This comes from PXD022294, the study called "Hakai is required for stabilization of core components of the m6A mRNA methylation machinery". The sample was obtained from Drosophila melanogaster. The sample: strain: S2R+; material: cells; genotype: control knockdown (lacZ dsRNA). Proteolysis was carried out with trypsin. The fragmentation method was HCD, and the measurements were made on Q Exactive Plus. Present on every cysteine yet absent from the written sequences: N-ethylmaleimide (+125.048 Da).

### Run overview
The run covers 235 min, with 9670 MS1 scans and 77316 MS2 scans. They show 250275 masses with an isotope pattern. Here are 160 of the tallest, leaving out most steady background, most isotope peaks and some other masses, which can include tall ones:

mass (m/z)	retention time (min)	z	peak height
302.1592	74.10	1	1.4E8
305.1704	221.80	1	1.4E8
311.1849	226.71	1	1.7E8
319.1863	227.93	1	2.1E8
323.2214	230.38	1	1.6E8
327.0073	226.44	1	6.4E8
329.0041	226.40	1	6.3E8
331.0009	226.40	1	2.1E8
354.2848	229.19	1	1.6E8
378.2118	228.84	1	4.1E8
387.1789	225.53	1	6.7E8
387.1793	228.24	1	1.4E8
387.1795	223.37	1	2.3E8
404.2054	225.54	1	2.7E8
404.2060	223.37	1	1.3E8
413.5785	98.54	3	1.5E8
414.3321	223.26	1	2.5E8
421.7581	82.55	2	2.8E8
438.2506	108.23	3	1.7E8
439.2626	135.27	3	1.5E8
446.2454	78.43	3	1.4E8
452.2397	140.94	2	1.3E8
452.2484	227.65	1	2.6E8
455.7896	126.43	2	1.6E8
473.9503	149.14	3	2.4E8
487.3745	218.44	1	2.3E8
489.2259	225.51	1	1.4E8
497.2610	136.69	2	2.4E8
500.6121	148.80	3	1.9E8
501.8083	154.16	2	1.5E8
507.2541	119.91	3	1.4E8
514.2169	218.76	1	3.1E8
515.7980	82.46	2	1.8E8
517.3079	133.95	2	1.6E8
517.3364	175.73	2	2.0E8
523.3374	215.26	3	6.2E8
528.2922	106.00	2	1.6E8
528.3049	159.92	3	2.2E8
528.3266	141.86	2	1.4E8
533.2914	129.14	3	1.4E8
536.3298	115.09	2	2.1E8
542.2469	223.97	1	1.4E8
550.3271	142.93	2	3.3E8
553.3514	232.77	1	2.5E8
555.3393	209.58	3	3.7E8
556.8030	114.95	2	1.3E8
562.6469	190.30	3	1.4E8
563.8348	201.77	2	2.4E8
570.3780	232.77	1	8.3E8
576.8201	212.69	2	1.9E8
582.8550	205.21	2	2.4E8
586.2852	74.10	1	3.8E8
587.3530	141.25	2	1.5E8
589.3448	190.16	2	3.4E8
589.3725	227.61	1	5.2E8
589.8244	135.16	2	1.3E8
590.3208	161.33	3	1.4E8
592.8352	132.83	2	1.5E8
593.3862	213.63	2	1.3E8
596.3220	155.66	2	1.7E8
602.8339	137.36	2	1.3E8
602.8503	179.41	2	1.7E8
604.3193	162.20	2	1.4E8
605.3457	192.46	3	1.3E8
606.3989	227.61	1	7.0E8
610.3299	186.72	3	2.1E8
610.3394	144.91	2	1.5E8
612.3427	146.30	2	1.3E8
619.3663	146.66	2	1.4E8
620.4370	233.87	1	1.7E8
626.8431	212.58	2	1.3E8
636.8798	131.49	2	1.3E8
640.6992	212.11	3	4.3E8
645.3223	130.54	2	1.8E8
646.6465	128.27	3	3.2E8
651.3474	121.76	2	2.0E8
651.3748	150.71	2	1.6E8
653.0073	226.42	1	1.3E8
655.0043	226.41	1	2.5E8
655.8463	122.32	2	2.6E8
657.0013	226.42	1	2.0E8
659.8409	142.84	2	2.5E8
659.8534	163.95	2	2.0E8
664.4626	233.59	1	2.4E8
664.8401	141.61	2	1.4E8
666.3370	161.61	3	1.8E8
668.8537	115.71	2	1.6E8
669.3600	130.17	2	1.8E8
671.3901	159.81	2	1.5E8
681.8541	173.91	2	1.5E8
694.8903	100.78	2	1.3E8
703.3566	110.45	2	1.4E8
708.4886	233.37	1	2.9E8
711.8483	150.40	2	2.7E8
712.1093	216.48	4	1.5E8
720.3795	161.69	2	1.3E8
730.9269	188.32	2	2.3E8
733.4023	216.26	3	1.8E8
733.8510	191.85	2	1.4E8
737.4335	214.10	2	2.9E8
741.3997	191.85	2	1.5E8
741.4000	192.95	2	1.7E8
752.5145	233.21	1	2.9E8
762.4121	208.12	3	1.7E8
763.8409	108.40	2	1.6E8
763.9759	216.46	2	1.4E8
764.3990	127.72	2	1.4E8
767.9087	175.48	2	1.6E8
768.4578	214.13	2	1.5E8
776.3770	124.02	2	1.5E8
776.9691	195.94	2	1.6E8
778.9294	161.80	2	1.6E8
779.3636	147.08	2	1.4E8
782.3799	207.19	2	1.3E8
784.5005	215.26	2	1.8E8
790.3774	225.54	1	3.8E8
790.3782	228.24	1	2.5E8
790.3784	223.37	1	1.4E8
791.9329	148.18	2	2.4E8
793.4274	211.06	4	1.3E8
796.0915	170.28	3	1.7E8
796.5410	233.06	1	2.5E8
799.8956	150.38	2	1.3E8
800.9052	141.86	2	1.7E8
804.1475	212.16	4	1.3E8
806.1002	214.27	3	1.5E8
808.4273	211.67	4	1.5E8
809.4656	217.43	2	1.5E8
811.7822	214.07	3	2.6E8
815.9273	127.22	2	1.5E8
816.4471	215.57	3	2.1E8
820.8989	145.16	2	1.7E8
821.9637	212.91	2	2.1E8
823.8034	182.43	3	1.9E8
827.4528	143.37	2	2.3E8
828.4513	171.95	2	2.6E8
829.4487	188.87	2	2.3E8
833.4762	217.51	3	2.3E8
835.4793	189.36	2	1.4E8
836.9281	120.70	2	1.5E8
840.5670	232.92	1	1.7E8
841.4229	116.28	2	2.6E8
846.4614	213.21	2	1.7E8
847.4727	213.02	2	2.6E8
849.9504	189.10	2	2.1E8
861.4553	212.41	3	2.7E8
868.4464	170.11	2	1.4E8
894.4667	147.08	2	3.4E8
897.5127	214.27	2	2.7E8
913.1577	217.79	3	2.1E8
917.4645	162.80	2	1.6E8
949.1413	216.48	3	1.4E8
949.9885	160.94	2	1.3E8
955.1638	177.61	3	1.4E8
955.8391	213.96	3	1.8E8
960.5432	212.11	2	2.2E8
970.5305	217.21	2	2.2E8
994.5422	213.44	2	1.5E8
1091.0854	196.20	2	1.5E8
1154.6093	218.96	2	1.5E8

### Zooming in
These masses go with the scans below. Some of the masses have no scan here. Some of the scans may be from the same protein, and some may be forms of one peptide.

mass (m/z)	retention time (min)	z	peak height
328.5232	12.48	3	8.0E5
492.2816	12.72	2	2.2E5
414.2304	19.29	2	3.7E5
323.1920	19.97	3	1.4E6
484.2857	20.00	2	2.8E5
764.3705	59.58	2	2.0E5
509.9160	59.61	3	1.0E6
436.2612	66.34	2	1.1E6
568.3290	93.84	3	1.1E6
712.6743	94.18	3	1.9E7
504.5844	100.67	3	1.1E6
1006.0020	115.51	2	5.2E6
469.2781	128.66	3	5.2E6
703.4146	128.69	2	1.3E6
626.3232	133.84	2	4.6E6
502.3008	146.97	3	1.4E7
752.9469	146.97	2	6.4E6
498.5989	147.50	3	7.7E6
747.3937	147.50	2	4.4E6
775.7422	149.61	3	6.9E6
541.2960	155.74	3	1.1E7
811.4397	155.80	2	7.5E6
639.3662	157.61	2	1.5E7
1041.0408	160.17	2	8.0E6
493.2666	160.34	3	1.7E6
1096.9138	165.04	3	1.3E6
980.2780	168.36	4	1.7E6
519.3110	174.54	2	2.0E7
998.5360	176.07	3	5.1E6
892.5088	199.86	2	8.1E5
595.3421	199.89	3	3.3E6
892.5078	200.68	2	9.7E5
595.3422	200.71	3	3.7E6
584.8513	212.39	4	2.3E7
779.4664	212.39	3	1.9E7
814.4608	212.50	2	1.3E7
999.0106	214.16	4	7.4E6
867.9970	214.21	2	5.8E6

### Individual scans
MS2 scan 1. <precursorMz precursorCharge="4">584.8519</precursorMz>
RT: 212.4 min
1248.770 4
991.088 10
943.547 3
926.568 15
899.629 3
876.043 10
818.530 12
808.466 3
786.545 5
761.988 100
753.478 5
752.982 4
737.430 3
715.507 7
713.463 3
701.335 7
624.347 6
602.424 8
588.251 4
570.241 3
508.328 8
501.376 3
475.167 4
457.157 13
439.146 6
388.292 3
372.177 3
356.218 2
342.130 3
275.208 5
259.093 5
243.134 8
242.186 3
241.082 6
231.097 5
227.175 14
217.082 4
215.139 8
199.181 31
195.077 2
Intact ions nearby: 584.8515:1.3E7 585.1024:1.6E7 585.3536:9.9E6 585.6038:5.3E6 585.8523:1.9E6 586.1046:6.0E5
Leading candidate: ILEETDIPERLQLALTLLKK (secure)
Source protein: Lon protease homolog, mitochondrial (Lon, Q7KUT2)
Peak annotations: 275.208 = y2, 388.292 = y3, 501.376 = y4, 602.424 = y5, 715.507 = y6, 786.545 = y7, 899.629 = y8, 713.463 = y12 2+, 761.988 = y13 2+, 508.328 = y13 3+, 818.530 = y14 2+, 876.043 = y15 2+, 926.568 = y16 2+, 991.088 = y17 2+, 227.175 = b2, 356.218 = b3, 701.335 = b6, 752.982 = y13-H2O 2+, 753.478 = y13-NH3 2+, 199.181 = a2, 215.139 = internal-LT, 217.082 = internal-TD, 231.097 = internal-ET, 241.082 = internal-EE-H2O, 242.186 = internal-LK, 243.134 = internal-LE, 259.093 = internal-EE, 372.177 = internal-LEE, 475.167 = internal-EETD, 624.347 = internal-PERLQ, 737.430 = internal-PERLQL

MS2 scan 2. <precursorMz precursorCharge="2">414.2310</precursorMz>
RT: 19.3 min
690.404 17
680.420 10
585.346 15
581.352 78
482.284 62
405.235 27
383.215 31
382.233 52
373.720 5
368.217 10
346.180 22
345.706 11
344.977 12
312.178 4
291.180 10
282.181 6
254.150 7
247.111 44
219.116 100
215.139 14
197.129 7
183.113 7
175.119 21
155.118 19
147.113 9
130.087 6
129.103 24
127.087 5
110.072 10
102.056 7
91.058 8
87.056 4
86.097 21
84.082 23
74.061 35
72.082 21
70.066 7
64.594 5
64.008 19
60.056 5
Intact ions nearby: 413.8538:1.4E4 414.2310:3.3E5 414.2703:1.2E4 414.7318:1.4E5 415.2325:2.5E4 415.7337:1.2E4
Leading candidate: M[Oxidation]VVVAHR (secure)
Source protein: Lon protease homolog, mitochondrial (Lon, Q7KUT2)
Peak annotations: 175.119 = y1, 312.178 = y2, 383.215 = y3, 482.284 = y4, 581.352 = y5, 291.180 = y5 2+, 680.420 = y6, 247.111 = b2, 346.180 = b3, 183.113 = b2-CH4SO, 282.181 = b3-CH4SO, 219.116 = a2, 382.233 = parent-CH4SO 2+, 72.082 = imm(V), 110.072 = imm(H)

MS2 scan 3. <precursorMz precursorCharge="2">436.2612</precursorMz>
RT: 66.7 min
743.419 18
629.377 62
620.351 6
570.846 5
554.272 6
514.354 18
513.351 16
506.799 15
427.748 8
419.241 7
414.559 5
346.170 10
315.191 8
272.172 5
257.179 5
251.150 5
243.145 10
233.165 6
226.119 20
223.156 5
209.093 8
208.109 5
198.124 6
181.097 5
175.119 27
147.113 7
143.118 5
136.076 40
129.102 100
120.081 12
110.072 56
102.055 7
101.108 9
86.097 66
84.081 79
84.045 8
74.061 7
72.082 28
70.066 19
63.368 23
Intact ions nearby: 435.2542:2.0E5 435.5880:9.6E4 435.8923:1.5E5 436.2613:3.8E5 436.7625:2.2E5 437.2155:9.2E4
Leading candidate: KNPLFPR (secure)
Source protein: Lon protease homolog, mitochondrial (Lon, Q7KUT2)
Peak annotations: 175.119 = y1, 272.172 = y2, 419.241 = y3, 629.377 = y5, 315.191 = y5 2+, 743.419 = y6, 243.145 = b2, 226.119 = b2-NH3, 101.108 = a1, 427.748 = parent-NH3 2+, 70.066 = imm(P), 84.081 = imm(K-NH3), 86.097 = imm(L/I), 120.081 = imm(F)

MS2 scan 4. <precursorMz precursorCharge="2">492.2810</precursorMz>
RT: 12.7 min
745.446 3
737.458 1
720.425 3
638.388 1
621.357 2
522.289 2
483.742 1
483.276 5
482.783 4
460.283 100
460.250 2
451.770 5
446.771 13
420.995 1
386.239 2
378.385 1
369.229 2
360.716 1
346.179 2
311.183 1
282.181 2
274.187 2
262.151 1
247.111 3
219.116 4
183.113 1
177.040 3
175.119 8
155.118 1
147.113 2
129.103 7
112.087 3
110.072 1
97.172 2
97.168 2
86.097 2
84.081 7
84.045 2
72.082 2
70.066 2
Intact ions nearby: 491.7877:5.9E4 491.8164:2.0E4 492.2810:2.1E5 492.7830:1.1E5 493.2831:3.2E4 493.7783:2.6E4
Against scan 2, the neutral mass is about 156.10 Da heavier. The peaks in common include that scan's b2, b3 and y1. Shifted by that mass, divided by the ion's charge: scan 2's y4 to 638.388 (y5 here), y5 to 737.458 (y6 here), y5 2+ to 369.229 (y6 2+ here).
Leading candidate: M[Oxidation]VVVAHRR (probable)
Source protein: Lon protease homolog, mitochondrial (Lon, Q7KUT2)
Peak annotations: 175.119 = y1, 638.388 = y5, 737.458 = y6, 369.229 = y6 2+, 247.111 = b2, 346.179 = b3, 522.289 = y4-NH3, 621.357 = y5-NH3, 311.183 = y5-NH3 2+, 720.425 = y6-NH3, 360.716 = y6-NH3 2+, 183.113 = b2-CH4SO, 282.181 = b3-CH4SO, 745.446 = b7-CH4SO, 219.116 = a2, 460.283 = parent-CH4SO 2+, 483.276 = parent-H2O 2+, 72.082 = imm(V), 110.072 = imm(H), 112.087 = imm(R-NH3)

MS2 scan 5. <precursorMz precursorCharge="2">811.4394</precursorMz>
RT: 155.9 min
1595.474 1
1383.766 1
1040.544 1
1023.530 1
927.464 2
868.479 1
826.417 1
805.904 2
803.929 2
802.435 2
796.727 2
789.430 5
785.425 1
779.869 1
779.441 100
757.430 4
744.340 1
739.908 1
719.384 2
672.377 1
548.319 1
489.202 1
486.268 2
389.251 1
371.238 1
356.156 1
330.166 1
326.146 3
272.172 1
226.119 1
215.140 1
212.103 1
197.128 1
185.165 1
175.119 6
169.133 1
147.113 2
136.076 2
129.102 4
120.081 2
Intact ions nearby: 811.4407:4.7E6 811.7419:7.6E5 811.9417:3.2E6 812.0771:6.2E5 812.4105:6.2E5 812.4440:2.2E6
Leading candidate: TLRDIITM[Oxidation]NPLYR (probable)
Source protein: Lon protease homolog, mitochondrial (Lon, Q7KUT2)
Peak annotations: 175.119 = y1, 548.319 = y4, 1023.530 = y8, 215.140 = b2, 371.238 = b3, 486.268 = b4, 197.128 = b2-H2O, 1383.766 = b12-CH4SO, 779.441 = parent-CH4SO 2+, 802.435 = parent-H2O 2+, 136.076 = imm(Y)

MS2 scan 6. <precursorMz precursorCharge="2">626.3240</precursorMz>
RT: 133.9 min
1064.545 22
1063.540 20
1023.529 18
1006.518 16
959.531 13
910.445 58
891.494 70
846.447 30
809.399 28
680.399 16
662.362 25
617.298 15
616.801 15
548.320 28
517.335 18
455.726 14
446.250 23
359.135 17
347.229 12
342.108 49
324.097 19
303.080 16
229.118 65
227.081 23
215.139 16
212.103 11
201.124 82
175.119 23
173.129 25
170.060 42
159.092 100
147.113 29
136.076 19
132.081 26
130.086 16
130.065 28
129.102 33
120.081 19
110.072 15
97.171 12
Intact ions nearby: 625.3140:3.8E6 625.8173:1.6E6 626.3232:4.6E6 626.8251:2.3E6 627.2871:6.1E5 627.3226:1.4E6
Against scan 5, the neutral mass is about 370.23 Da lighter. Shared peaks include that scan's y1, y4 and y8.
Leading candidate: DIITM[Oxidation]NPLYR (secure)
Source protein: Lon protease homolog, mitochondrial (Lon, Q7KUT2)
Peak annotations: 175.119 = y1, 548.320 = y4, 662.362 = y5, 809.399 = y6, 910.445 = y7, 455.726 = y7 2+, 1023.529 = y8, 229.118 = b2, 846.447 = y7-CH4SO, 959.531 = y8-CH4SO, 201.124 = a2, 136.076 = imm(Y)

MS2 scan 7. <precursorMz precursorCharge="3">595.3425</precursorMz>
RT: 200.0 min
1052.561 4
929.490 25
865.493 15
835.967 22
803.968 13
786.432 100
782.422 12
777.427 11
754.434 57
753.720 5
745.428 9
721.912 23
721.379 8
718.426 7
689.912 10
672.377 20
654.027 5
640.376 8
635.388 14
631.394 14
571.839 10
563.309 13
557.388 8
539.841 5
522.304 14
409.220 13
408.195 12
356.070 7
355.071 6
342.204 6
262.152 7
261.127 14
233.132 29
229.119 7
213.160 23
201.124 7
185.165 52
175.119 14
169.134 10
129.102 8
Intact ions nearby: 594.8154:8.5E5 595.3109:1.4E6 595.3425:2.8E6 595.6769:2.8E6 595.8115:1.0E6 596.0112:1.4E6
Leading candidate: IVEVSNPIIM[Oxidation]DLLRR (secure)
Source protein: Lon protease homolog, mitochondrial (Lon, Q7KUT2)
Peak annotations: 175.119 = y1, 557.388 = y4, 571.839 = y9 2+, 672.377 = y11 2+, 721.912 = y12 2+, 786.432 = y13 2+, 835.967 = y14 2+, 213.160 = b2, 342.204 = b3, 539.841 = y9-CH4SO 2+, 640.376 = y11-CH4SO 2+, 689.912 = y12-CH4SO 2+, 754.434 = y13-CH4SO 2+, 777.427 = y13-H2O 2+, 803.968 = y14-CH4SO 2+, 185.165 = a2, 201.124 = internal-VE-CO, 229.119 = internal-VE, 233.132 = internal-IM[Oxidation]-CO, 261.127 = internal-IM[Oxidation]

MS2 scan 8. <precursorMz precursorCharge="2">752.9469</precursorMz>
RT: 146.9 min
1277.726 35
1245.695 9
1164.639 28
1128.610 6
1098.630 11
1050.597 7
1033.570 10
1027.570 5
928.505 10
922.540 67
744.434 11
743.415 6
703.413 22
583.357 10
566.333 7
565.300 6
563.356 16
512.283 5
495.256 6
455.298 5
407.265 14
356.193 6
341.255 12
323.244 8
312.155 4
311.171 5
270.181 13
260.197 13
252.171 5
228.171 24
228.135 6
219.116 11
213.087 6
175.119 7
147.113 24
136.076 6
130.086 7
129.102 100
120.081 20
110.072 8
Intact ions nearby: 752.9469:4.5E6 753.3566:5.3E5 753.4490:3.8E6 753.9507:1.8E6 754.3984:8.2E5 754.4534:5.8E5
Leading candidate: VKLNQPYVGVFLK (secure)
Source protein: Lon protease homolog, mitochondrial (Lon, Q7KUT2)
Peak annotations: 147.113 = y1, 260.197 = y2, 407.265 = y3, 563.356 = y5, 922.540 = y8, 1050.597 = y9, 1164.639 = y10, 1277.726 = y11, 703.413 = y12 2+, 228.171 = b2, 341.255 = b3, 455.298 = b4, 583.357 = b5, 1098.630 = b10, 1245.695 = b11, 129.102 = y1-H2O, 130.086 = y1-NH3, 1033.570 = y9-NH3, 323.244 = b3-H2O, 566.333 = b5-NH3, 744.434 = parent-NH3 2+, 228.135 = internal-LN, 356.193 = internal-LNQ, 120.081 = imm(F), 136.076 = imm(Y)

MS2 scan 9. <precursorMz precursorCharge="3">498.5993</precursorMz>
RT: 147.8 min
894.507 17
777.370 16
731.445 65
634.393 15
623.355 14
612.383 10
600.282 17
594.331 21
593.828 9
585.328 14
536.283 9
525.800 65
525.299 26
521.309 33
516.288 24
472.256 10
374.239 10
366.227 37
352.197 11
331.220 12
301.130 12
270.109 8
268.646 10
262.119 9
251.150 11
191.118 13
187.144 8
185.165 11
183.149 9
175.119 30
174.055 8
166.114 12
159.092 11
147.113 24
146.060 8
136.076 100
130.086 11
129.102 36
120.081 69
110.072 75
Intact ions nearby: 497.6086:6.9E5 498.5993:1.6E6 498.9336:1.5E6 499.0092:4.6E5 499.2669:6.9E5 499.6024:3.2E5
Leading candidate: M[Oxidation]TTLHYPLFNIK (secure)
Source protein: Lon protease homolog, mitochondrial (Lon, Q7KUT2)
Peak annotations: 147.113 = y1, 374.239 = y3, 521.309 = y4, 634.393 = y5, 731.445 = y6, 366.227 = y6 2+, 894.507 = y7, 516.288 = y8 2+, 623.355 = y10 2+, 600.282 = b5, 129.102 = y1-H2O, 130.086 = y1-NH3, 536.283 = b5-CH4SO, 251.150 = internal-LH, 262.119 = internal-FN, 301.130 = internal-HY, 352.197 = internal-TLH, 472.256 = internal-PLFN, 110.072 = imm(H), 120.081 = imm(F), 136.076 = imm(Y)

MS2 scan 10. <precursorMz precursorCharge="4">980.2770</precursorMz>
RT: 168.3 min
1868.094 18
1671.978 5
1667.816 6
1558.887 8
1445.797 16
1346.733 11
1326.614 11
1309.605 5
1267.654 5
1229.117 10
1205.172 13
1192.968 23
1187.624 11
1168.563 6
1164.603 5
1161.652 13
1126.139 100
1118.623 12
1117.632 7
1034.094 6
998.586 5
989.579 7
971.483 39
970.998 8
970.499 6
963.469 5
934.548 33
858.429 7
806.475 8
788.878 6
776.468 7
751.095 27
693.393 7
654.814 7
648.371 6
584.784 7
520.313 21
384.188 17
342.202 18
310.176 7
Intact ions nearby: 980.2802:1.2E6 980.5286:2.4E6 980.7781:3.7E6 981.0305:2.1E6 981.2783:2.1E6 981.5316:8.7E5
Leading candidate: IVEPETGAKENVNQSAPSAQPVLIVEVENVKQPIYK (secure)
Source protein: Lon protease homolog, mitochondrial (Lon, Q7KUT2)
Peak annotations: 310.176 = y2, 520.313 = y4, 648.371 = y5, 776.468 = y6, 989.579 = y8, 1118.623 = y9, 1346.733 = y11, 1445.797 = y12, 1558.887 = y13, 1671.978 = y14, 1868.094 = y16, 934.548 = y16 2+, 998.586 = y17 2+, 1034.094 = y18 2+, 1126.139 = y20 2+, 751.095 = y20 3+, 1161.652 = y21 2+, 1205.172 = y22 2+, 1192.968 = y33 3+, 342.202 = b3, 1267.654 = b12, 1667.816 = b16, 1117.632 = y20-NH3 2+, 384.188 = internal-QSAP

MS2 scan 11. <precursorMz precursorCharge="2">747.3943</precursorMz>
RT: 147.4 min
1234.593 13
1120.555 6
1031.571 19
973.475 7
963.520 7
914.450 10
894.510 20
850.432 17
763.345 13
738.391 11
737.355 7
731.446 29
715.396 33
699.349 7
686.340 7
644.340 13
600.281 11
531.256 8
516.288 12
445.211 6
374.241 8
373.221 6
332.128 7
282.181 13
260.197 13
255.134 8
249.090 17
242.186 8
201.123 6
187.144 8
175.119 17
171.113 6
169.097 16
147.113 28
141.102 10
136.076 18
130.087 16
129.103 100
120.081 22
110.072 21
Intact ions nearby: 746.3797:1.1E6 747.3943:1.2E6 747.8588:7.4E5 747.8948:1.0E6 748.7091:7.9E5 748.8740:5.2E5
The same neutral mass as scan 9, at another charge and at about the same time. The peaks in common include scan 9's b5, y1, y3, y6, y7 and y8 2+.
Leading candidate: M[Oxidation]TTLHYPLFNIK (secure)
Source protein: Lon protease homolog, mitochondrial (Lon, Q7KUT2)
Peak annotations: 147.113 = y1, 260.197 = y2, 374.241 = y3, 731.446 = y6, 894.510 = y7, 1031.571 = y8, 516.288 = y8 2+, 249.090 = b2, 600.281 = b5, 763.345 = b6, 973.475 = b8, 1120.555 = b9, 1234.593 = b10, 129.103 = y1-H2O, 130.087 = y1-NH3, 242.186 = y2-H2O, 332.128 = b3-H2O, 445.211 = b4-H2O, 699.349 = b6-CH4SO, 715.396 = parent-CH4SO 2+, 738.391 = parent-H2O 2+, 110.072 = imm(H), 120.081 = imm(F), 136.076 = imm(Y)

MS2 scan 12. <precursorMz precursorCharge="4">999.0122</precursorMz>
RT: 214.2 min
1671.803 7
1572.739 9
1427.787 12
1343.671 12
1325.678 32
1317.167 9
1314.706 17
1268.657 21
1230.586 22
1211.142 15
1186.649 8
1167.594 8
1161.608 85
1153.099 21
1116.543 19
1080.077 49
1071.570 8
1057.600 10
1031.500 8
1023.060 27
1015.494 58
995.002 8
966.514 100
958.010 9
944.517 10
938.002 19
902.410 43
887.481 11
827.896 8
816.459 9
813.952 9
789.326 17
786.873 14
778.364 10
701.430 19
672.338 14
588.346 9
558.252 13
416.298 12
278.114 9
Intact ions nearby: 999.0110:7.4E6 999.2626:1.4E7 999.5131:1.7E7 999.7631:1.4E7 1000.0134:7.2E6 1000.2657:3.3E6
Leading candidate: KTDGEEELITNLNDVYNLGTFAQIQELQDLGDKLR (secure)
Source protein: Lon protease homolog, mitochondrial (Lon, Q7KUT2)
Peak annotations: 416.298 = y3, 588.346 = y5, 701.430 = y6, 816.459 = y7, 944.517 = y8, 1057.600 = y9, 1186.649 = y10, 1314.706 = y11, 1427.787 = y12, 813.952 = y14 2+, 887.481 = y15 2+, 938.002 = y16 2+, 966.514 = y17 2+, 1023.060 = y18 2+, 1080.077 = y19 2+, 1161.608 = y20 2+, 1211.142 = y21 2+, 1268.657 = y22 2+, 1325.678 = y23 2+, 789.326 = b7, 902.410 = b8, 1015.494 = b9, 1116.543 = b10, 1230.586 = b11, 1343.671 = b12, 672.338 = b12 2+, 1572.739 = b14, 786.873 = b14 2+, 1671.803 = b15, 1031.500 = b18 2+, 1071.570 = y19-NH3 2+, 1153.099 = y20-NH3 2+, 1317.167 = y23-NH3 2+, 778.364 = b14-NH3 2+, 827.896 = b15-NH3 2+, 278.114 = internal-YN

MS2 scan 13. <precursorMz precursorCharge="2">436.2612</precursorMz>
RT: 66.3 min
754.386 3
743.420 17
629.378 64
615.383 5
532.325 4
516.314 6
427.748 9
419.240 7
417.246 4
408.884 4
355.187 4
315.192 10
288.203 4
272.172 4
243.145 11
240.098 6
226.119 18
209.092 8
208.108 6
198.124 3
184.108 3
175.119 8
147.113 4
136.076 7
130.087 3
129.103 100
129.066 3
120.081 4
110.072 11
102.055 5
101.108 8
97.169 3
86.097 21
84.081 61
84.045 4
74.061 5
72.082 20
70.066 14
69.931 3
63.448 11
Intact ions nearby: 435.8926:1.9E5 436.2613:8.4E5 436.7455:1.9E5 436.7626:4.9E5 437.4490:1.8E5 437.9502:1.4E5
The same precursor as scan 3 and at about the same time. The peaks in common include that scan's b2, y1, y2, y3, y5, y5 2+ and y6.
Leading candidate: KNPLFPR (secure)
Source protein: Lon protease homolog, mitochondrial (Lon, Q7KUT2)
Peak annotations: 175.119 = y1, 272.172 = y2, 419.240 = y3, 532.325 = y4, 629.378 = y5, 315.192 = y5 2+, 743.420 = y6, 243.145 = b2, 226.119 = b2-NH3, 101.108 = a1, 427.748 = parent-NH3 2+, 70.066 = imm(P), 84.081 = imm(K-NH3), 86.097 = imm(L/I), 120.081 = imm(F)

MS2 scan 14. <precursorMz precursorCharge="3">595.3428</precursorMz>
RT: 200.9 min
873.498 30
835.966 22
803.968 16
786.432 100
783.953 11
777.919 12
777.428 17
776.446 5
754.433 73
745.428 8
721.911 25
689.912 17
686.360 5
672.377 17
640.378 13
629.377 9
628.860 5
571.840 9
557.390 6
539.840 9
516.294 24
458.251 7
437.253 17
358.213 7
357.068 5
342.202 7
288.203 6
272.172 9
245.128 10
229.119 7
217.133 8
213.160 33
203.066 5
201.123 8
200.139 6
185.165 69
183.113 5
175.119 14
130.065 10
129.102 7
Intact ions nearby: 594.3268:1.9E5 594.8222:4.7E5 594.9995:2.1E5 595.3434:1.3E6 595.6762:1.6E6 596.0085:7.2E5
The same precursor as scan 7. Recurring here: scan 7's b3, y1, y4, y9 2+, y11 2+, y12 2+, y13 2+ and y14 2+.
Leading candidate: IVEVSNPIIM[Oxidation]DLLRR (secure)
Source protein: Lon protease homolog, mitochondrial (Lon, Q7KUT2)
Peak annotations: 175.119 = y1, 557.390 = y4, 571.840 = y9 2+, 628.860 = y10 2+, 672.377 = y11 2+, 721.911 = y12 2+, 786.432 = y13 2+, 835.966 = y14 2+, 213.160 = b2, 342.202 = b3, 539.840 = y9-CH4SO 2+, 640.378 = y11-CH4SO 2+, 689.912 = y12-CH4SO 2+, 754.433 = y13-CH4SO 2+, 777.428 = y13-H2O 2+, 777.919 = y13-NH3 2+, 803.968 = y14-CH4SO 2+, 185.165 = a2, 201.123 = internal-VE-CO, 229.119 = internal-VE

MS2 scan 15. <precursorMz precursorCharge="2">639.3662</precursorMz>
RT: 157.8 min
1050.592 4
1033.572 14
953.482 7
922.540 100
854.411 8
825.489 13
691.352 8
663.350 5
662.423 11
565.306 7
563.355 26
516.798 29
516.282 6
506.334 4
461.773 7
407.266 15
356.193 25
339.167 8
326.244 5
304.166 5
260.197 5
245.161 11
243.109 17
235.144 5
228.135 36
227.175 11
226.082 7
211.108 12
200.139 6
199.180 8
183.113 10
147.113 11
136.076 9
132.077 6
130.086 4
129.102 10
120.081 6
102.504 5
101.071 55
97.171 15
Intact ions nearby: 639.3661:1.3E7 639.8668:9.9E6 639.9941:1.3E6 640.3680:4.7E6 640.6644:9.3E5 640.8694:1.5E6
Against scan 8, this peptide measures about 227.16 Da lighter. Recurring here: that scan's y1, y2, y3, y5, y8 and y9. Moved by the same mass: that scan's b4 to 228.135 (b2 here), b5 to 356.193 (b3 here).
Leading candidate: LNQPYVGVFLK (secure)
Source protein: Lon protease homolog, mitochondrial (Lon, Q7KUT2)
Peak annotations: 147.113 = y1, 260.197 = y2, 407.266 = y3, 506.334 = y4, 563.355 = y5, 662.423 = y6, 825.489 = y7, 922.540 = y8, 461.773 = y8 2+, 1050.592 = y9, 228.135 = b2, 356.193 = b3, 129.102 = y1-H2O, 130.086 = y1-NH3, 1033.572 = y9-NH3, 211.108 = b2-NH3, 339.167 = b3-NH3, 200.139 = a2, 243.109 = internal-NQ, 304.166 = internal-GVF, 516.282 = internal-PYVGV, 663.350 = internal-PYVGVF, 101.071 = imm(Q), 120.081 = imm(F), 136.076 = imm(Y)

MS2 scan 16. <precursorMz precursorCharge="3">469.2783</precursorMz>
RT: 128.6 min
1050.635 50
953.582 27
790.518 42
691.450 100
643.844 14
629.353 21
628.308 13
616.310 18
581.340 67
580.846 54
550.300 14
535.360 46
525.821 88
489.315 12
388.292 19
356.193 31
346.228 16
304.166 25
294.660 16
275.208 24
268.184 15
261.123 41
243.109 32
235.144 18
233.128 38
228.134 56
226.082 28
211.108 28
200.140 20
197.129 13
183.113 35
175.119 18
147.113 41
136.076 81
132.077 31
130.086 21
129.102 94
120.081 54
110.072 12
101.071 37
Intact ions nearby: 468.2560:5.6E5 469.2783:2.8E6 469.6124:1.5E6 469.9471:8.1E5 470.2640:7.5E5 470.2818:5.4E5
Against scan 15, this peptide measures about 128.10 Da heavier. The peaks in common include scan 15's b2, b3 and y1. Shifted by that mass: that scan's y2 to 388.292 (y3 here), y3 to 535.360 (y4 here), y5 to 691.450 (y6 here), y6 to 790.518 (y7 here), y7 to 953.582 (y8 here).
Leading candidate: LNQPYVGVFLKK (secure)
Source protein: Lon protease homolog, mitochondrial (Lon, Q7KUT2)
Peak annotations: 147.113 = y1, 275.208 = y2, 388.292 = y3, 535.360 = y4, 268.184 = y4 2+, 691.450 = y6, 346.228 = y6 2+, 790.518 = y7, 953.582 = y8, 1050.635 = y9, 525.821 = y9 2+, 228.134 = b2, 356.193 = b3, 616.310 = b5, 129.102 = y1-H2O, 130.086 = y1-NH3, 581.340 = y10-NH3 2+, 211.108 = b2-NH3, 200.140 = a2, 233.128 = internal-PY-CO, 243.109 = internal-NQ, 261.123 = internal-PY, 304.166 = internal-GVF, 101.071 = imm(Q), 120.081 = imm(F), 136.076 = imm(Y)

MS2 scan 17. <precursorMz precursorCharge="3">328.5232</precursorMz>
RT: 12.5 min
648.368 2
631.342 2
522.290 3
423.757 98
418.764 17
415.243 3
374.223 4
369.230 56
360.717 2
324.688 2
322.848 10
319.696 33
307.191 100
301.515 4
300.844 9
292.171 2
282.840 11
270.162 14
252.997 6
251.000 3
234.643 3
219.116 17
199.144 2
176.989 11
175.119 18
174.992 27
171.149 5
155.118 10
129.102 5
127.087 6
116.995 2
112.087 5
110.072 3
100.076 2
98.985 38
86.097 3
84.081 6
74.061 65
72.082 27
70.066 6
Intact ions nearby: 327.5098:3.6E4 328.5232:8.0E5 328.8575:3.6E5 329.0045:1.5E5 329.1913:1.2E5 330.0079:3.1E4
Leading candidate: M[Oxidation]VVVAHRR (secure)
Source protein: Lon protease homolog, mitochondrial (Lon, Q7KUT2)
Peak annotations: 175.119 = y1, 234.643 = y3 2+, 270.162 = y4 2+, 319.696 = y5 2+, 369.230 = y6 2+, 418.764 = y7 2+, 522.290 = y4-NH3, 360.717 = y6-NH3 2+, 219.116 = a2, 307.191 = parent-CH4SO 3+, 322.848 = parent-NH3 3+, 72.082 = imm(V), 110.072 = imm(H), 112.087 = imm(R-NH3)

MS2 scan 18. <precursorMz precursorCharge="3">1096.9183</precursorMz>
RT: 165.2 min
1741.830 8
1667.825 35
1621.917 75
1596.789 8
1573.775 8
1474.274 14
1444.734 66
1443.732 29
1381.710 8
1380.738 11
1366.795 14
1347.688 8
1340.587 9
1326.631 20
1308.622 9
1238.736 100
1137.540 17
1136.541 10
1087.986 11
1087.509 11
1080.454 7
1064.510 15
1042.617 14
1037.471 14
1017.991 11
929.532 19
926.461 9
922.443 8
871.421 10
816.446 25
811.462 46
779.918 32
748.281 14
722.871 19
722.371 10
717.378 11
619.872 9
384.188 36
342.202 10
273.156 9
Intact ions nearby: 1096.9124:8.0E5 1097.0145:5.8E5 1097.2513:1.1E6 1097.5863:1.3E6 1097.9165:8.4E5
Compared with scan 10, this peptide measures about 629.35 Da lighter. Recurring here: that scan's b3 and b16. Moved by the same mass: that scan's y11 to 717.378 (y6 here), y12 to 816.446 (y7 here), y13 to 929.532 (y8 here), y14 to 1042.617 (y9 here), y16 to 1238.736 (y11 here).
Leading candidate: IVEPETGAKENVNQSAPSAQPVLIVEVENVK (probable)
Source protein: Lon protease homolog, mitochondrial (Lon, Q7KUT2)
Peak annotations: 717.378 = y6, 816.446 = y7, 929.532 = y8, 1042.617 = y9, 1238.736 = y11, 619.872 = y11 2+, 1366.795 = y12, 1621.917 = y15, 811.462 = y15 2+, 1474.274 = y28 2+, 342.202 = b3, 1596.789 = b15, 1667.825 = b16, 926.461 = b18 2+, 384.188 = internal-QSAP

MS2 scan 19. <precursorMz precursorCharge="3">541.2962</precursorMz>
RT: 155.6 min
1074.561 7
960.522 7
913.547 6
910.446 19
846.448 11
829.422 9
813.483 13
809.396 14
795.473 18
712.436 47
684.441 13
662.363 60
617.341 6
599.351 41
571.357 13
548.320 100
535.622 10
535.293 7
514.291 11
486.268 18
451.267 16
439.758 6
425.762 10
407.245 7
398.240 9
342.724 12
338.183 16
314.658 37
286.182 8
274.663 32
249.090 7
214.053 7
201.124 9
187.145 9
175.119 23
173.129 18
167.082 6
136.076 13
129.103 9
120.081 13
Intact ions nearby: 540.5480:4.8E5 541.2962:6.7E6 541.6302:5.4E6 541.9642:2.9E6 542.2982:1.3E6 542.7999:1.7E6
Same neutral mass as scan 5, in a different charge state and at about the same time. The peaks in common include scan 5's b4, y1 and y4.
Leading candidate: TLRDIITM[Oxidation]NPLYR (secure)
Source protein: Lon protease homolog, mitochondrial (Lon, Q7KUT2)
Peak annotations: 175.119 = y1, 338.183 = y2, 451.267 = y3, 548.320 = y4, 274.663 = y4 2+, 662.363 = y5, 809.396 = y6, 910.446 = y7, 486.268 = b4, 599.351 = b5, 712.436 = b6, 813.483 = b7, 407.245 = b7 2+, 960.522 = b8, 1074.561 = b9, 846.448 = y7-CH4SO, 795.473 = b7-H2O, 398.240 = b7-H2O 2+, 187.145 = a2, 571.357 = a5, 684.441 = a6, 535.293 = parent-H2O 3+, 535.622 = parent-NH3 3+, 249.090 = internal-TM[Oxidation], 136.076 = imm(Y)

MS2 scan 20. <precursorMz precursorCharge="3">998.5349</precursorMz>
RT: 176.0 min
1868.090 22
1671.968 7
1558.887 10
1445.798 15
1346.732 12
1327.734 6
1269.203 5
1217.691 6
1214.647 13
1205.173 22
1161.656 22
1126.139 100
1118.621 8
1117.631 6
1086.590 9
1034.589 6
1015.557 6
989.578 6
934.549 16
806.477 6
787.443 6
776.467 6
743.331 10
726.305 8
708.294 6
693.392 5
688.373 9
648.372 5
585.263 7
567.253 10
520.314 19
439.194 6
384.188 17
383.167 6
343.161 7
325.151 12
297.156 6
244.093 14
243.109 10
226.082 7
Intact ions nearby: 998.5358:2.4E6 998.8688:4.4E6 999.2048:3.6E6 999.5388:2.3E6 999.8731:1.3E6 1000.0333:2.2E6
Against scan 10, the neutral mass is about 924.50 Da lighter. Shared peaks include that scan's y12, y13, y14, y16, y16 2+, y20 2+, y21 2+ and y22 2+. Shifted by that mass: that scan's b12 to 343.161 (b3 here), b16 to 743.331 (b7 here).
Leading candidate: ENVNQSAPSAQPVLIVEVENVKQPIYK (secure)
Source protein: Lon protease homolog, mitochondrial (Lon, Q7KUT2)
Peak annotations: 520.314 = y4, 648.372 = y5, 776.467 = y6, 989.578 = y8, 1118.621 = y9, 1217.691 = y10, 1346.732 = y11, 1445.798 = y12, 1558.887 = y13, 1671.968 = y14, 1868.090 = y16, 934.549 = y16 2+, 1126.139 = y20 2+, 1161.656 = y21 2+, 1205.173 = y22 2+, 1269.203 = y23 2+, 244.093 = b2, 343.161 = b3, 585.263 = b5, 743.331 = b7, 1117.631 = y20-NH3 2+, 226.082 = b2-H2O, 325.151 = b3-H2O, 439.194 = b4-H2O, 567.253 = b5-H2O, 726.305 = b7-NH3, 243.109 = internal-NQ, 297.156 = internal-AQP, 384.188 = internal-QSAP

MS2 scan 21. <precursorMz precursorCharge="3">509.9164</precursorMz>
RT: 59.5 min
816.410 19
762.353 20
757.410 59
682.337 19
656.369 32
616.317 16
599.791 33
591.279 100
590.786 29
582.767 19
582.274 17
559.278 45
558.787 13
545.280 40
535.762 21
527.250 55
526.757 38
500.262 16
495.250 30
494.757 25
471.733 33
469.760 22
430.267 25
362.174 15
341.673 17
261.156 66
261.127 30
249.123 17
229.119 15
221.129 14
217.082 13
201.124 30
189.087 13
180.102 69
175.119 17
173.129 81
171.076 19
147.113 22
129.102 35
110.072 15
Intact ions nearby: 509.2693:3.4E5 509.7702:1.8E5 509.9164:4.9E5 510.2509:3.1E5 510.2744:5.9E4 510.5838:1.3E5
Leading candidate: ESLQQM[Oxidation]LHQNQR (secure)
Source protein: Lon protease homolog, mitochondrial (Lon, Q7KUT2)
Peak annotations: 175.119 = y1, 545.280 = y4, 682.337 = y5, 341.673 = y5 2+, 471.733 = y7 2+, 535.762 = y8 2+, 599.791 = y9 2+, 217.082 = b2, 527.250 = y8-NH3 2+, 591.279 = y9-NH3 2+, 189.087 = a2, 110.072 = imm(H)

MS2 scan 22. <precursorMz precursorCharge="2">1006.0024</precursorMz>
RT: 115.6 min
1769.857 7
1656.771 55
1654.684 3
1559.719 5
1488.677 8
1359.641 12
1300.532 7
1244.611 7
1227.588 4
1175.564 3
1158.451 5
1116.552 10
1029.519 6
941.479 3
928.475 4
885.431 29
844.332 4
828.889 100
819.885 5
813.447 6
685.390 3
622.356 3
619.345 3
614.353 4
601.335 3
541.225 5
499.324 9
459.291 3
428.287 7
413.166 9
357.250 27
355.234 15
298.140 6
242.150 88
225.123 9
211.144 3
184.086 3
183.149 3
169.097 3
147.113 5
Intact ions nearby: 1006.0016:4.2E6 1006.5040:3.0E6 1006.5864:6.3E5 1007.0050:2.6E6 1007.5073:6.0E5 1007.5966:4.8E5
Leading candidate: LQIPAEDQSTDQADAAPIK (secure)
Source protein: Lon protease homolog, mitochondrial (Lon, Q7KUT2)
Peak annotations: 147.113 = y1, 357.250 = y3, 428.287 = y4, 499.324 = y5, 614.353 = y6, 685.390 = y7, 813.447 = y8, 928.475 = y9, 1029.519 = y10, 1116.552 = y11, 1244.611 = y12, 1359.641 = y13, 1488.677 = y14, 1559.719 = y15, 1656.771 = y16, 828.889 = y16 2+, 1769.857 = y17, 885.431 = y17 2+, 242.150 = b2, 355.234 = b3, 1227.588 = y12-NH3, 819.885 = y16-H2O 2+, 225.123 = b2-NH3, 169.097 = internal-PA, 183.149 = internal-IP-CO, 211.144 = internal-IP, 298.140 = internal-PAE, 413.166 = internal-PAED, 541.225 = internal-PAEDQ

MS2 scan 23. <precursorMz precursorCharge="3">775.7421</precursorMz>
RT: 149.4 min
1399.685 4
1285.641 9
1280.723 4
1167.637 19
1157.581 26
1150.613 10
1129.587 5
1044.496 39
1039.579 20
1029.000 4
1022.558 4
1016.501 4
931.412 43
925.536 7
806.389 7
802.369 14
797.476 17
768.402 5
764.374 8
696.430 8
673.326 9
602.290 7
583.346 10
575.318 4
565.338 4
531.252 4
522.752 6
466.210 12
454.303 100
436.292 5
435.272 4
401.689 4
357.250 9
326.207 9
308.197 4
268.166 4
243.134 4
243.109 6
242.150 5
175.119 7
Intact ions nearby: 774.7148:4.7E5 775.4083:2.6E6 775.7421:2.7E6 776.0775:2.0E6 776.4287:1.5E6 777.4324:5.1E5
Leading candidate: SRESAAAEELIQNQTLEPPLK isolated at M+1 (secure)
Source protein: Lon protease homolog, mitochondrial (Lon, Q7KUT2)
Peak annotations: 357.250 = y3, 454.303 = y4, 583.346 = y5, 696.430 = y6, 797.476 = y7, 925.536 = y8, 1039.579 = y9, 1167.637 = y10, 1280.723 = y11, 531.252 = b5, 602.290 = b6, 673.326 = b7, 802.369 = b8, 401.689 = b8 2+, 931.412 = b9, 466.210 = b9 2+, 1044.496 = b10, 522.752 = b10 2+, 1157.581 = b11, 1285.641 = b12, 1399.685 = b13, 764.374 = b14 2+, 436.292 = y4-H2O, 565.338 = y5-H2O, 1022.558 = y9-NH3, 1150.613 = y10-NH3, 575.318 = y10-H2O 2+, 806.389 = b15-NH3 2+, 1016.501 = a10, 1129.587 = a11, 242.150 = internal-IQ, 243.109 = internal-QN, 243.134 = internal-EL, 308.197 = internal-PPL

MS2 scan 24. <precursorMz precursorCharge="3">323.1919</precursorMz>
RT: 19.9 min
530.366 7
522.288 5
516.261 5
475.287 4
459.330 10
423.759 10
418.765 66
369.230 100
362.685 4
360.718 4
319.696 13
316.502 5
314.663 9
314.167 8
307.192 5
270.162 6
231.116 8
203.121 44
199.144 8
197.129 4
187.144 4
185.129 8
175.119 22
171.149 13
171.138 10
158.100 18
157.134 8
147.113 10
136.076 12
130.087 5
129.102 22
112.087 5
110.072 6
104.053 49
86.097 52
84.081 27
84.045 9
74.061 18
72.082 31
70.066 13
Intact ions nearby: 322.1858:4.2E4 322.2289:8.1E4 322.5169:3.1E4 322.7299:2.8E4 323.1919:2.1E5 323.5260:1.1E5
Relative to scan 4, the neutral mass is about 15.99 Da lighter. Recurring here: scan 4's y1 and y6 2+. Moved by the same mass: that scan's b2 to 231.116.
Leading candidate: MVVVAHRR (secure)
Source protein: Lon protease homolog, mitochondrial (Lon, Q7KUT2)
Peak annotations: 175.119 = y1, 270.162 = y4 2+, 319.696 = y5 2+, 369.230 = y6 2+, 418.765 = y7 2+, 231.116 = b2, 522.288 = y4-NH3, 360.718 = y6-NH3 2+, 203.121 = a2, 171.149 = internal-VV-CO, 199.144 = internal-VV, 72.082 = imm(V), 104.053 = imm(M), 110.072 = imm(H), 112.087 = imm(R-NH3)

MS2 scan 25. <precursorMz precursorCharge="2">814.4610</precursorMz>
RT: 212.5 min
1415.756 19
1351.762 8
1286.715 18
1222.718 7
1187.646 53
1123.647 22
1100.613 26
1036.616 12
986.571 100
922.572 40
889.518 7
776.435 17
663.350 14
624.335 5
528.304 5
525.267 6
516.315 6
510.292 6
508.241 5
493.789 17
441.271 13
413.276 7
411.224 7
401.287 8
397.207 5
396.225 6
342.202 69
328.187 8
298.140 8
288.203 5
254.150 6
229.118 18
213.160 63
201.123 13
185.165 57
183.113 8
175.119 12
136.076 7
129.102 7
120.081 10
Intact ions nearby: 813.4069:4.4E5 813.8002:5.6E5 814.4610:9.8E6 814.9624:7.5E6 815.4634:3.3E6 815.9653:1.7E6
Against scan 7, the neutral mass is about 156.10 Da lighter. The peaks in common include scan 7's b2, b3 and y1. Shifted by that mass, divided by the ion's charge: scan 7's y4 to 401.287 (y3 here), y9 2+ to 493.789 (y8 2+ here).
Leading candidate: IVEVSNPIIM[Oxidation]DLLR (secure)
Source protein: Lon protease homolog, mitochondrial (Lon, Q7KUT2)
Peak annotations: 175.119 = y1, 288.203 = y2, 401.287 = y3, 516.315 = y4, 663.350 = y5, 776.435 = y6, 889.518 = y7, 986.571 = y8, 493.789 = y8 2+, 1100.613 = y9, 1187.646 = y10, 1286.715 = y11, 1415.756 = y12, 213.160 = b2, 342.202 = b3, 441.271 = b4, 528.304 = b5, 922.572 = y8-CH4SO, 1036.616 = y9-CH4SO, 1123.647 = y10-CH4SO, 1222.718 = y11-CH4SO, 1351.762 = y12-CH4SO, 510.292 = b5-H2O, 624.335 = b6-H2O, 185.165 = a2, 413.276 = a4, 201.123 = internal-VE-CO, 229.118 = internal-VE, 328.187 = internal-VEV

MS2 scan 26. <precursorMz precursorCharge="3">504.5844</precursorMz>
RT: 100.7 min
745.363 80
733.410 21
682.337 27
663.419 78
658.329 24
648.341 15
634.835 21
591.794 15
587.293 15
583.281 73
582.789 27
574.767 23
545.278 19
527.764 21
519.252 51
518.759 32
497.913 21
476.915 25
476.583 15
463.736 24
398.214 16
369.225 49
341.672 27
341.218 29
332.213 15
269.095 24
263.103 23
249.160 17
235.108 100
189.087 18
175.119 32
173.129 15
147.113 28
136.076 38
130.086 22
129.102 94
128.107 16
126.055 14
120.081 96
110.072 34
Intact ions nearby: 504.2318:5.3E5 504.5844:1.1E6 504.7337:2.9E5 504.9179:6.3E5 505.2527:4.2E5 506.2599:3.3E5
Against scan 21, the neutral mass is about 16.00 Da lighter. The peaks in common include scan 21's y1, y4, y5 and y5 2+. Shifted by that mass, divided by the ion's charge: that scan's y7 2+ to 463.736, y8 2+ to 527.764, y9 2+ to 591.794.
Leading candidate: ESLQQMLHQNQR (secure)
Source protein: Lon protease homolog, mitochondrial (Lon, Q7KUT2)
Peak annotations: 175.119 = y1, 545.278 = y4, 682.337 = y5, 341.672 = y5 2+, 398.214 = y6 2+, 463.736 = y7 2+, 527.764 = y8 2+, 591.794 = y9 2+, 648.341 = y10 2+, 519.252 = y8-NH3 2+, 583.281 = y9-NH3 2+, 189.087 = a2, 110.072 = imm(H)

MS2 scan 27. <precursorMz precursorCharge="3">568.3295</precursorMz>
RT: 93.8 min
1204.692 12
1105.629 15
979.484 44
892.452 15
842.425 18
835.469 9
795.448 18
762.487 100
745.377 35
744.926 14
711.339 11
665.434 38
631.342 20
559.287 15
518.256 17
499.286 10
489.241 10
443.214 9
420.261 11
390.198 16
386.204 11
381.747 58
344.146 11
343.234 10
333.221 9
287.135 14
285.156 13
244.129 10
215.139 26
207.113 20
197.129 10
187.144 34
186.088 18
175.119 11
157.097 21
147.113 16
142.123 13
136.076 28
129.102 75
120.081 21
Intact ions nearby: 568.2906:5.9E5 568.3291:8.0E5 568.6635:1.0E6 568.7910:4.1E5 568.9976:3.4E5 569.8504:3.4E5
Leading candidate: ITGQVVEDVPPPKPVK (secure)
Source protein: Lon protease homolog, mitochondrial (Lon, Q7KUT2)
Peak annotations: 147.113 = y1, 343.234 = y3, 665.434 = y6, 333.221 = y6 2+, 762.487 = y7, 381.747 = y7 2+, 1105.629 = y10, 1204.692 = y11, 744.926 = y14 2+, 795.448 = y15 2+, 215.139 = b2, 499.286 = b5, 842.425 = b8, 129.102 = y1-H2O, 197.129 = b2-H2O, 187.144 = a2, 186.088 = internal-GQ, 285.156 = internal-GQV, 287.135 = internal-TGQ, 344.146 = internal-VED, 386.204 = internal-TGQV, 420.261 = internal-PPPK, 443.214 = internal-VVED
Apparently also in the isolation window: GVSFNIQGGEK, charge 2, m/z 568.29; its peaks: 157.097 = b2, 244.129 = b3, 390.198 = y4, 518.256 = y5, 631.342 = y6, 892.452 = y8, 979.484 = y9

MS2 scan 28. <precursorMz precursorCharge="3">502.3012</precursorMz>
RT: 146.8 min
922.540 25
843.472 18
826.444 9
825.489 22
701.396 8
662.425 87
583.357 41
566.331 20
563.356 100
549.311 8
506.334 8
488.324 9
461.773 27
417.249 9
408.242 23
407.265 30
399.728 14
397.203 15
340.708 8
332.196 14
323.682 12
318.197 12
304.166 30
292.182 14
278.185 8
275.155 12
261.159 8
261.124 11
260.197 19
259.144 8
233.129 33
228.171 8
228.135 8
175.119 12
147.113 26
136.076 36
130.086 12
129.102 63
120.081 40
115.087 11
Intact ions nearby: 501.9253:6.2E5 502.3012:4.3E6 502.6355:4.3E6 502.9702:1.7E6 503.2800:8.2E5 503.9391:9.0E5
The same neutral mass as scan 8, in a different charge state and at about the same time. Shared peaks include that scan's b2, b5, y1, y2, y3, y5 and y8.
Leading candidate: VKLNQPYVGVFLK (secure)
Source protein: Lon protease homolog, mitochondrial (Lon, Q7KUT2)
Peak annotations: 147.113 = y1, 260.197 = y2, 407.265 = y3, 506.334 = y4, 563.356 = y5, 662.425 = y6, 825.489 = y7, 922.540 = y8, 461.773 = y8 2+, 228.171 = b2, 583.357 = b5, 292.182 = b5 2+, 340.708 = b6 2+, 843.472 = b7, 129.102 = y1-H2O, 130.086 = y1-NH3, 488.324 = y4-H2O, 566.331 = b5-NH3, 332.196 = b6-NH3 2+, 826.444 = b7-NH3, 228.135 = internal-LN, 233.129 = internal-PY-CO, 261.124 = internal-PY, 261.159 = internal-FL, 304.166 = internal-GVF, 417.249 = internal-GVFL, 120.081 = imm(F), 136.076 = imm(Y)

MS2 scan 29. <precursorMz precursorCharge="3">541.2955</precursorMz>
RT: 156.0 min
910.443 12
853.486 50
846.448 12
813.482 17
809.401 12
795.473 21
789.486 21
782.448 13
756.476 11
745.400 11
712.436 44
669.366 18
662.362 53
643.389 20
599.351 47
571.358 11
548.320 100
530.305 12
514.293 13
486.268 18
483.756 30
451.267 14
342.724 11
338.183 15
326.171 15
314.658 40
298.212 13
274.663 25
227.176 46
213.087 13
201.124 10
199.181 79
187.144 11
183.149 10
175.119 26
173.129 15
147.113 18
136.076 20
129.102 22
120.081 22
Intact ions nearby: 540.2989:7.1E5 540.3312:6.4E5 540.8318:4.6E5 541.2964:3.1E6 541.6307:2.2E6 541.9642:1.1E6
The same neutral mass as scan 5, at another charge and at about the same time. The peaks in common include scan 5's b4, y1 and y4.
Leading candidate: TLRDIITM[Oxidation]NPLYR (secure)
Source protein: Lon protease homolog, mitochondrial (Lon, Q7KUT2)
Peak annotations: 175.119 = y1, 338.183 = y2, 451.267 = y3, 548.320 = y4, 274.663 = y4 2+, 662.362 = y5, 809.401 = y6, 910.443 = y7, 486.268 = b4, 599.351 = b5, 712.436 = b6, 813.482 = b7, 745.400 = y6-CH4SO, 846.448 = y7-CH4SO, 795.473 = b7-H2O, 187.144 = a2, 571.358 = a5, 199.181 = internal-II-CO, 227.176 = internal-II, 136.076 = imm(Y)

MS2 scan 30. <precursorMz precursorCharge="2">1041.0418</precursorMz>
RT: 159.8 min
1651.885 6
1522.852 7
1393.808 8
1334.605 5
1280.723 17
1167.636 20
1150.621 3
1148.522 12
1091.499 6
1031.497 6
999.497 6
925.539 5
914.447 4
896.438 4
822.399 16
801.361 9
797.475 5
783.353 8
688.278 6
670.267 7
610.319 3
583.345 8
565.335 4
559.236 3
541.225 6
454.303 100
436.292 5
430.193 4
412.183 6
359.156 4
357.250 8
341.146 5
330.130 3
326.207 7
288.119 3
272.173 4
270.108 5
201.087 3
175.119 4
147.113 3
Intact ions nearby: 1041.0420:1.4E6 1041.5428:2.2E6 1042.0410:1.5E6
Leading candidate: ESAAAEELIQNQTLEPPLK (secure)
Source protein: Lon protease homolog, mitochondrial (Lon, Q7KUT2)
Peak annotations: 147.113 = y1, 357.250 = y3, 454.303 = y4, 583.345 = y5, 797.475 = y7, 925.539 = y8, 1167.636 = y10, 1280.723 = y11, 1393.808 = y12, 1522.852 = y13, 1651.885 = y14, 288.119 = b3, 359.156 = b4, 430.193 = b5, 559.236 = b6, 688.278 = b7, 801.361 = b8, 914.447 = b9, 436.292 = y4-H2O, 565.335 = y5-H2O, 1150.621 = y10-NH3, 270.108 = b3-H2O, 341.146 = b4-H2O, 412.183 = b5-H2O, 541.225 = b6-H2O, 670.267 = b7-H2O, 783.353 = b8-H2O, 896.438 = b9-H2O, 201.087 = internal-AE, 330.130 = internal-AEE

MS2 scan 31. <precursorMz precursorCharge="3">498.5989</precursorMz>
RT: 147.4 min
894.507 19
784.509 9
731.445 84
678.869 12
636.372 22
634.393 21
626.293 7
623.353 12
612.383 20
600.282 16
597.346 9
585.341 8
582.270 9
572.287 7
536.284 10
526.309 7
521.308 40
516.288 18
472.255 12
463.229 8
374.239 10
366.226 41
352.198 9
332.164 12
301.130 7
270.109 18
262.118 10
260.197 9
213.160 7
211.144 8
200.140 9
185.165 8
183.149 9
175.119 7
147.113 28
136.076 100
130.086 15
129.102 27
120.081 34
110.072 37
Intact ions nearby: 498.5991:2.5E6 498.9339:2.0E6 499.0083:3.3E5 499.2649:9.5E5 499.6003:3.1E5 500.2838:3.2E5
Same neutral mass as scan 11, at another charge and at about the same time. Shared peaks include scan 11's b5, y1, y2, y3, y6, y7 and y8 2+.
Leading candidate: M[Oxidation]TTLHYPLFNIK (secure)
Source protein: Lon protease homolog, mitochondrial (Lon, Q7KUT2)
Peak annotations: 147.113 = y1, 260.197 = y2, 374.239 = y3, 521.308 = y4, 634.393 = y5, 731.445 = y6, 366.226 = y6 2+, 894.507 = y7, 516.288 = y8 2+, 623.353 = y10 2+, 600.282 = b5, 129.102 = y1-H2O, 130.086 = y1-NH3, 536.284 = b5-CH4SO, 582.270 = b5-H2O, 572.287 = a5, 183.149 = internal-PL-CO, 211.144 = internal-PL, 262.118 = internal-FN, 301.130 = internal-HY, 352.198 = internal-TLH, 472.255 = internal-PLFN, 585.341 = internal-PLFNI, 110.072 = imm(H), 120.081 = imm(F), 136.076 = imm(Y)

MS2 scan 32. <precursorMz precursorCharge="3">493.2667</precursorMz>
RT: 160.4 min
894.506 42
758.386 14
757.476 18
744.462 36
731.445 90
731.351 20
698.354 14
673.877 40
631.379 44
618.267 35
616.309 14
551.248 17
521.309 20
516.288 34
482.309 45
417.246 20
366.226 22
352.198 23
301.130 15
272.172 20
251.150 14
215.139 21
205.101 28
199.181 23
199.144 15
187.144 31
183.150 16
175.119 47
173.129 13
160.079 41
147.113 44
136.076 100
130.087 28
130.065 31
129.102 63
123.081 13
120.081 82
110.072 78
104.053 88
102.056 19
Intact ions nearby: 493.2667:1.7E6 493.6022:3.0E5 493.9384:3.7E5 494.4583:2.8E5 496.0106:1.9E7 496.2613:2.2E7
Compared with scan 11, the neutral mass is about 16.00 Da lighter. The peaks in common include that scan's y1, y6, y7 and y8 2+.
Leading candidate: MTTLHYPLFNIK (secure)
Source protein: Lon protease homolog, mitochondrial (Lon, Q7KUT2)
Peak annotations: 147.113 = y1, 521.309 = y4, 731.445 = y6, 366.226 = y6 2+, 894.506 = y7, 516.288 = y8 2+, 673.877 = y11 2+, 129.102 = y1-H2O, 130.087 = y1-NH3, 205.101 = a2, 187.144 = internal-TL-CO, 215.139 = internal-TL, 251.150 = internal-LH, 301.130 = internal-HY, 352.198 = internal-TLH, 104.053 = imm(M), 110.072 = imm(H), 120.081 = imm(F), 136.076 = imm(Y)

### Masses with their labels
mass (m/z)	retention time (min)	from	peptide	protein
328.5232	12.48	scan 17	M[Oxidation]VVVAHRR	Lon
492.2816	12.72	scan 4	M[Oxidation]VVVAHRR	Lon
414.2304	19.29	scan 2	M[Oxidation]VVVAHR	Lon
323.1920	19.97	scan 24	MVVVAHRR	Lon
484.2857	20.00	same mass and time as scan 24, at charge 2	MVVVAHRR	Lon
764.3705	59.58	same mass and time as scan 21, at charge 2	ESLQQM[Oxidation]LHQNQR	Lon
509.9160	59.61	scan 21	ESLQQM[Oxidation]LHQNQR	Lon
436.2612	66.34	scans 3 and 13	KNPLFPR	Lon
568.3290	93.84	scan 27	ITGQVVEDVPPPKPVK	Lon
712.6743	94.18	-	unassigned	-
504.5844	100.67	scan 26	ESLQQMLHQNQR	Lon
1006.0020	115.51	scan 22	LQIPAEDQSTDQADAAPIK	Lon
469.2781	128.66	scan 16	LNQPYVGVFLKK	Lon
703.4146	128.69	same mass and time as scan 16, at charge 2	LNQPYVGVFLKK	Lon
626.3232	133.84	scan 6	DIITM[Oxidation]NPLYR	Lon
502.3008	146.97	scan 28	VKLNQPYVGVFLK	Lon
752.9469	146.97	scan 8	VKLNQPYVGVFLK	Lon
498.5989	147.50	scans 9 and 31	M[Oxidation]TTLHYPLFNIK	Lon
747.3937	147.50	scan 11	M[Oxidation]TTLHYPLFNIK	Lon
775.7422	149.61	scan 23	SRESAAAEELIQNQTLEPPLK isolated at M+1	Lon
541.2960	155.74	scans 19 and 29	TLRDIITM[Oxidation]NPLYR	Lon
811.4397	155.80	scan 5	TLRDIITM[Oxidation]NPLYR	Lon
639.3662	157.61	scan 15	LNQPYVGVFLK	Lon
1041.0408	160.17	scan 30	ESAAAEELIQNQTLEPPLK	Lon
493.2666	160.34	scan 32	MTTLHYPLFNIK	Lon
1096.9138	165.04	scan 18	IVEPETGAKENVNQSAPSAQPVLIVEVENVK	Lon
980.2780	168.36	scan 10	IVEPETGAKENVNQSAPSAQPVLIVEVENVKQPIYK	Lon
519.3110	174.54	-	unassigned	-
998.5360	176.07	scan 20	ENVNQSAPSAQPVLIVEVENVKQPIYK	Lon
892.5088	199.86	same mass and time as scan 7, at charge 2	IVEVSNPIIM[Oxidation]DLLRR	Lon
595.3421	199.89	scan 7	IVEVSNPIIM[Oxidation]DLLRR	Lon
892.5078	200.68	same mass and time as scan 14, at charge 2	IVEVSNPIIM[Oxidation]DLLRR	Lon
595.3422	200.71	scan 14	IVEVSNPIIM[Oxidation]DLLRR	Lon
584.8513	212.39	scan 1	ILEETDIPERLQLALTLLKK	Lon
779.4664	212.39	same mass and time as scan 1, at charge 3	ILEETDIPERLQLALTLLKK	Lon
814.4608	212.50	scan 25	IVEVSNPIIM[Oxidation]DLLR	Lon
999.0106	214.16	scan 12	KTDGEEELITNLNDVYNLGTFAQIQELQDLGDKLR	Lon
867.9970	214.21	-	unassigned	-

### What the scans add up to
- Scans 1, 2, 3, 4, 5, 6, 7, 8, 9, 10, 11, 12, 13, 14, 15, 16, 17, 18, 19, 20, 21, 22, 23, 24, 25, 26, 27, 28, 29, 30, 31 and 32: 21 peptides of Lon protease homolog, mitochondrial (Lon, Q7KUT2). These scans cover residues 101-107, 111-125, 127-182, 185-231, 252-272, 290-325, 340-364 and 390-409 of its 1024 residues.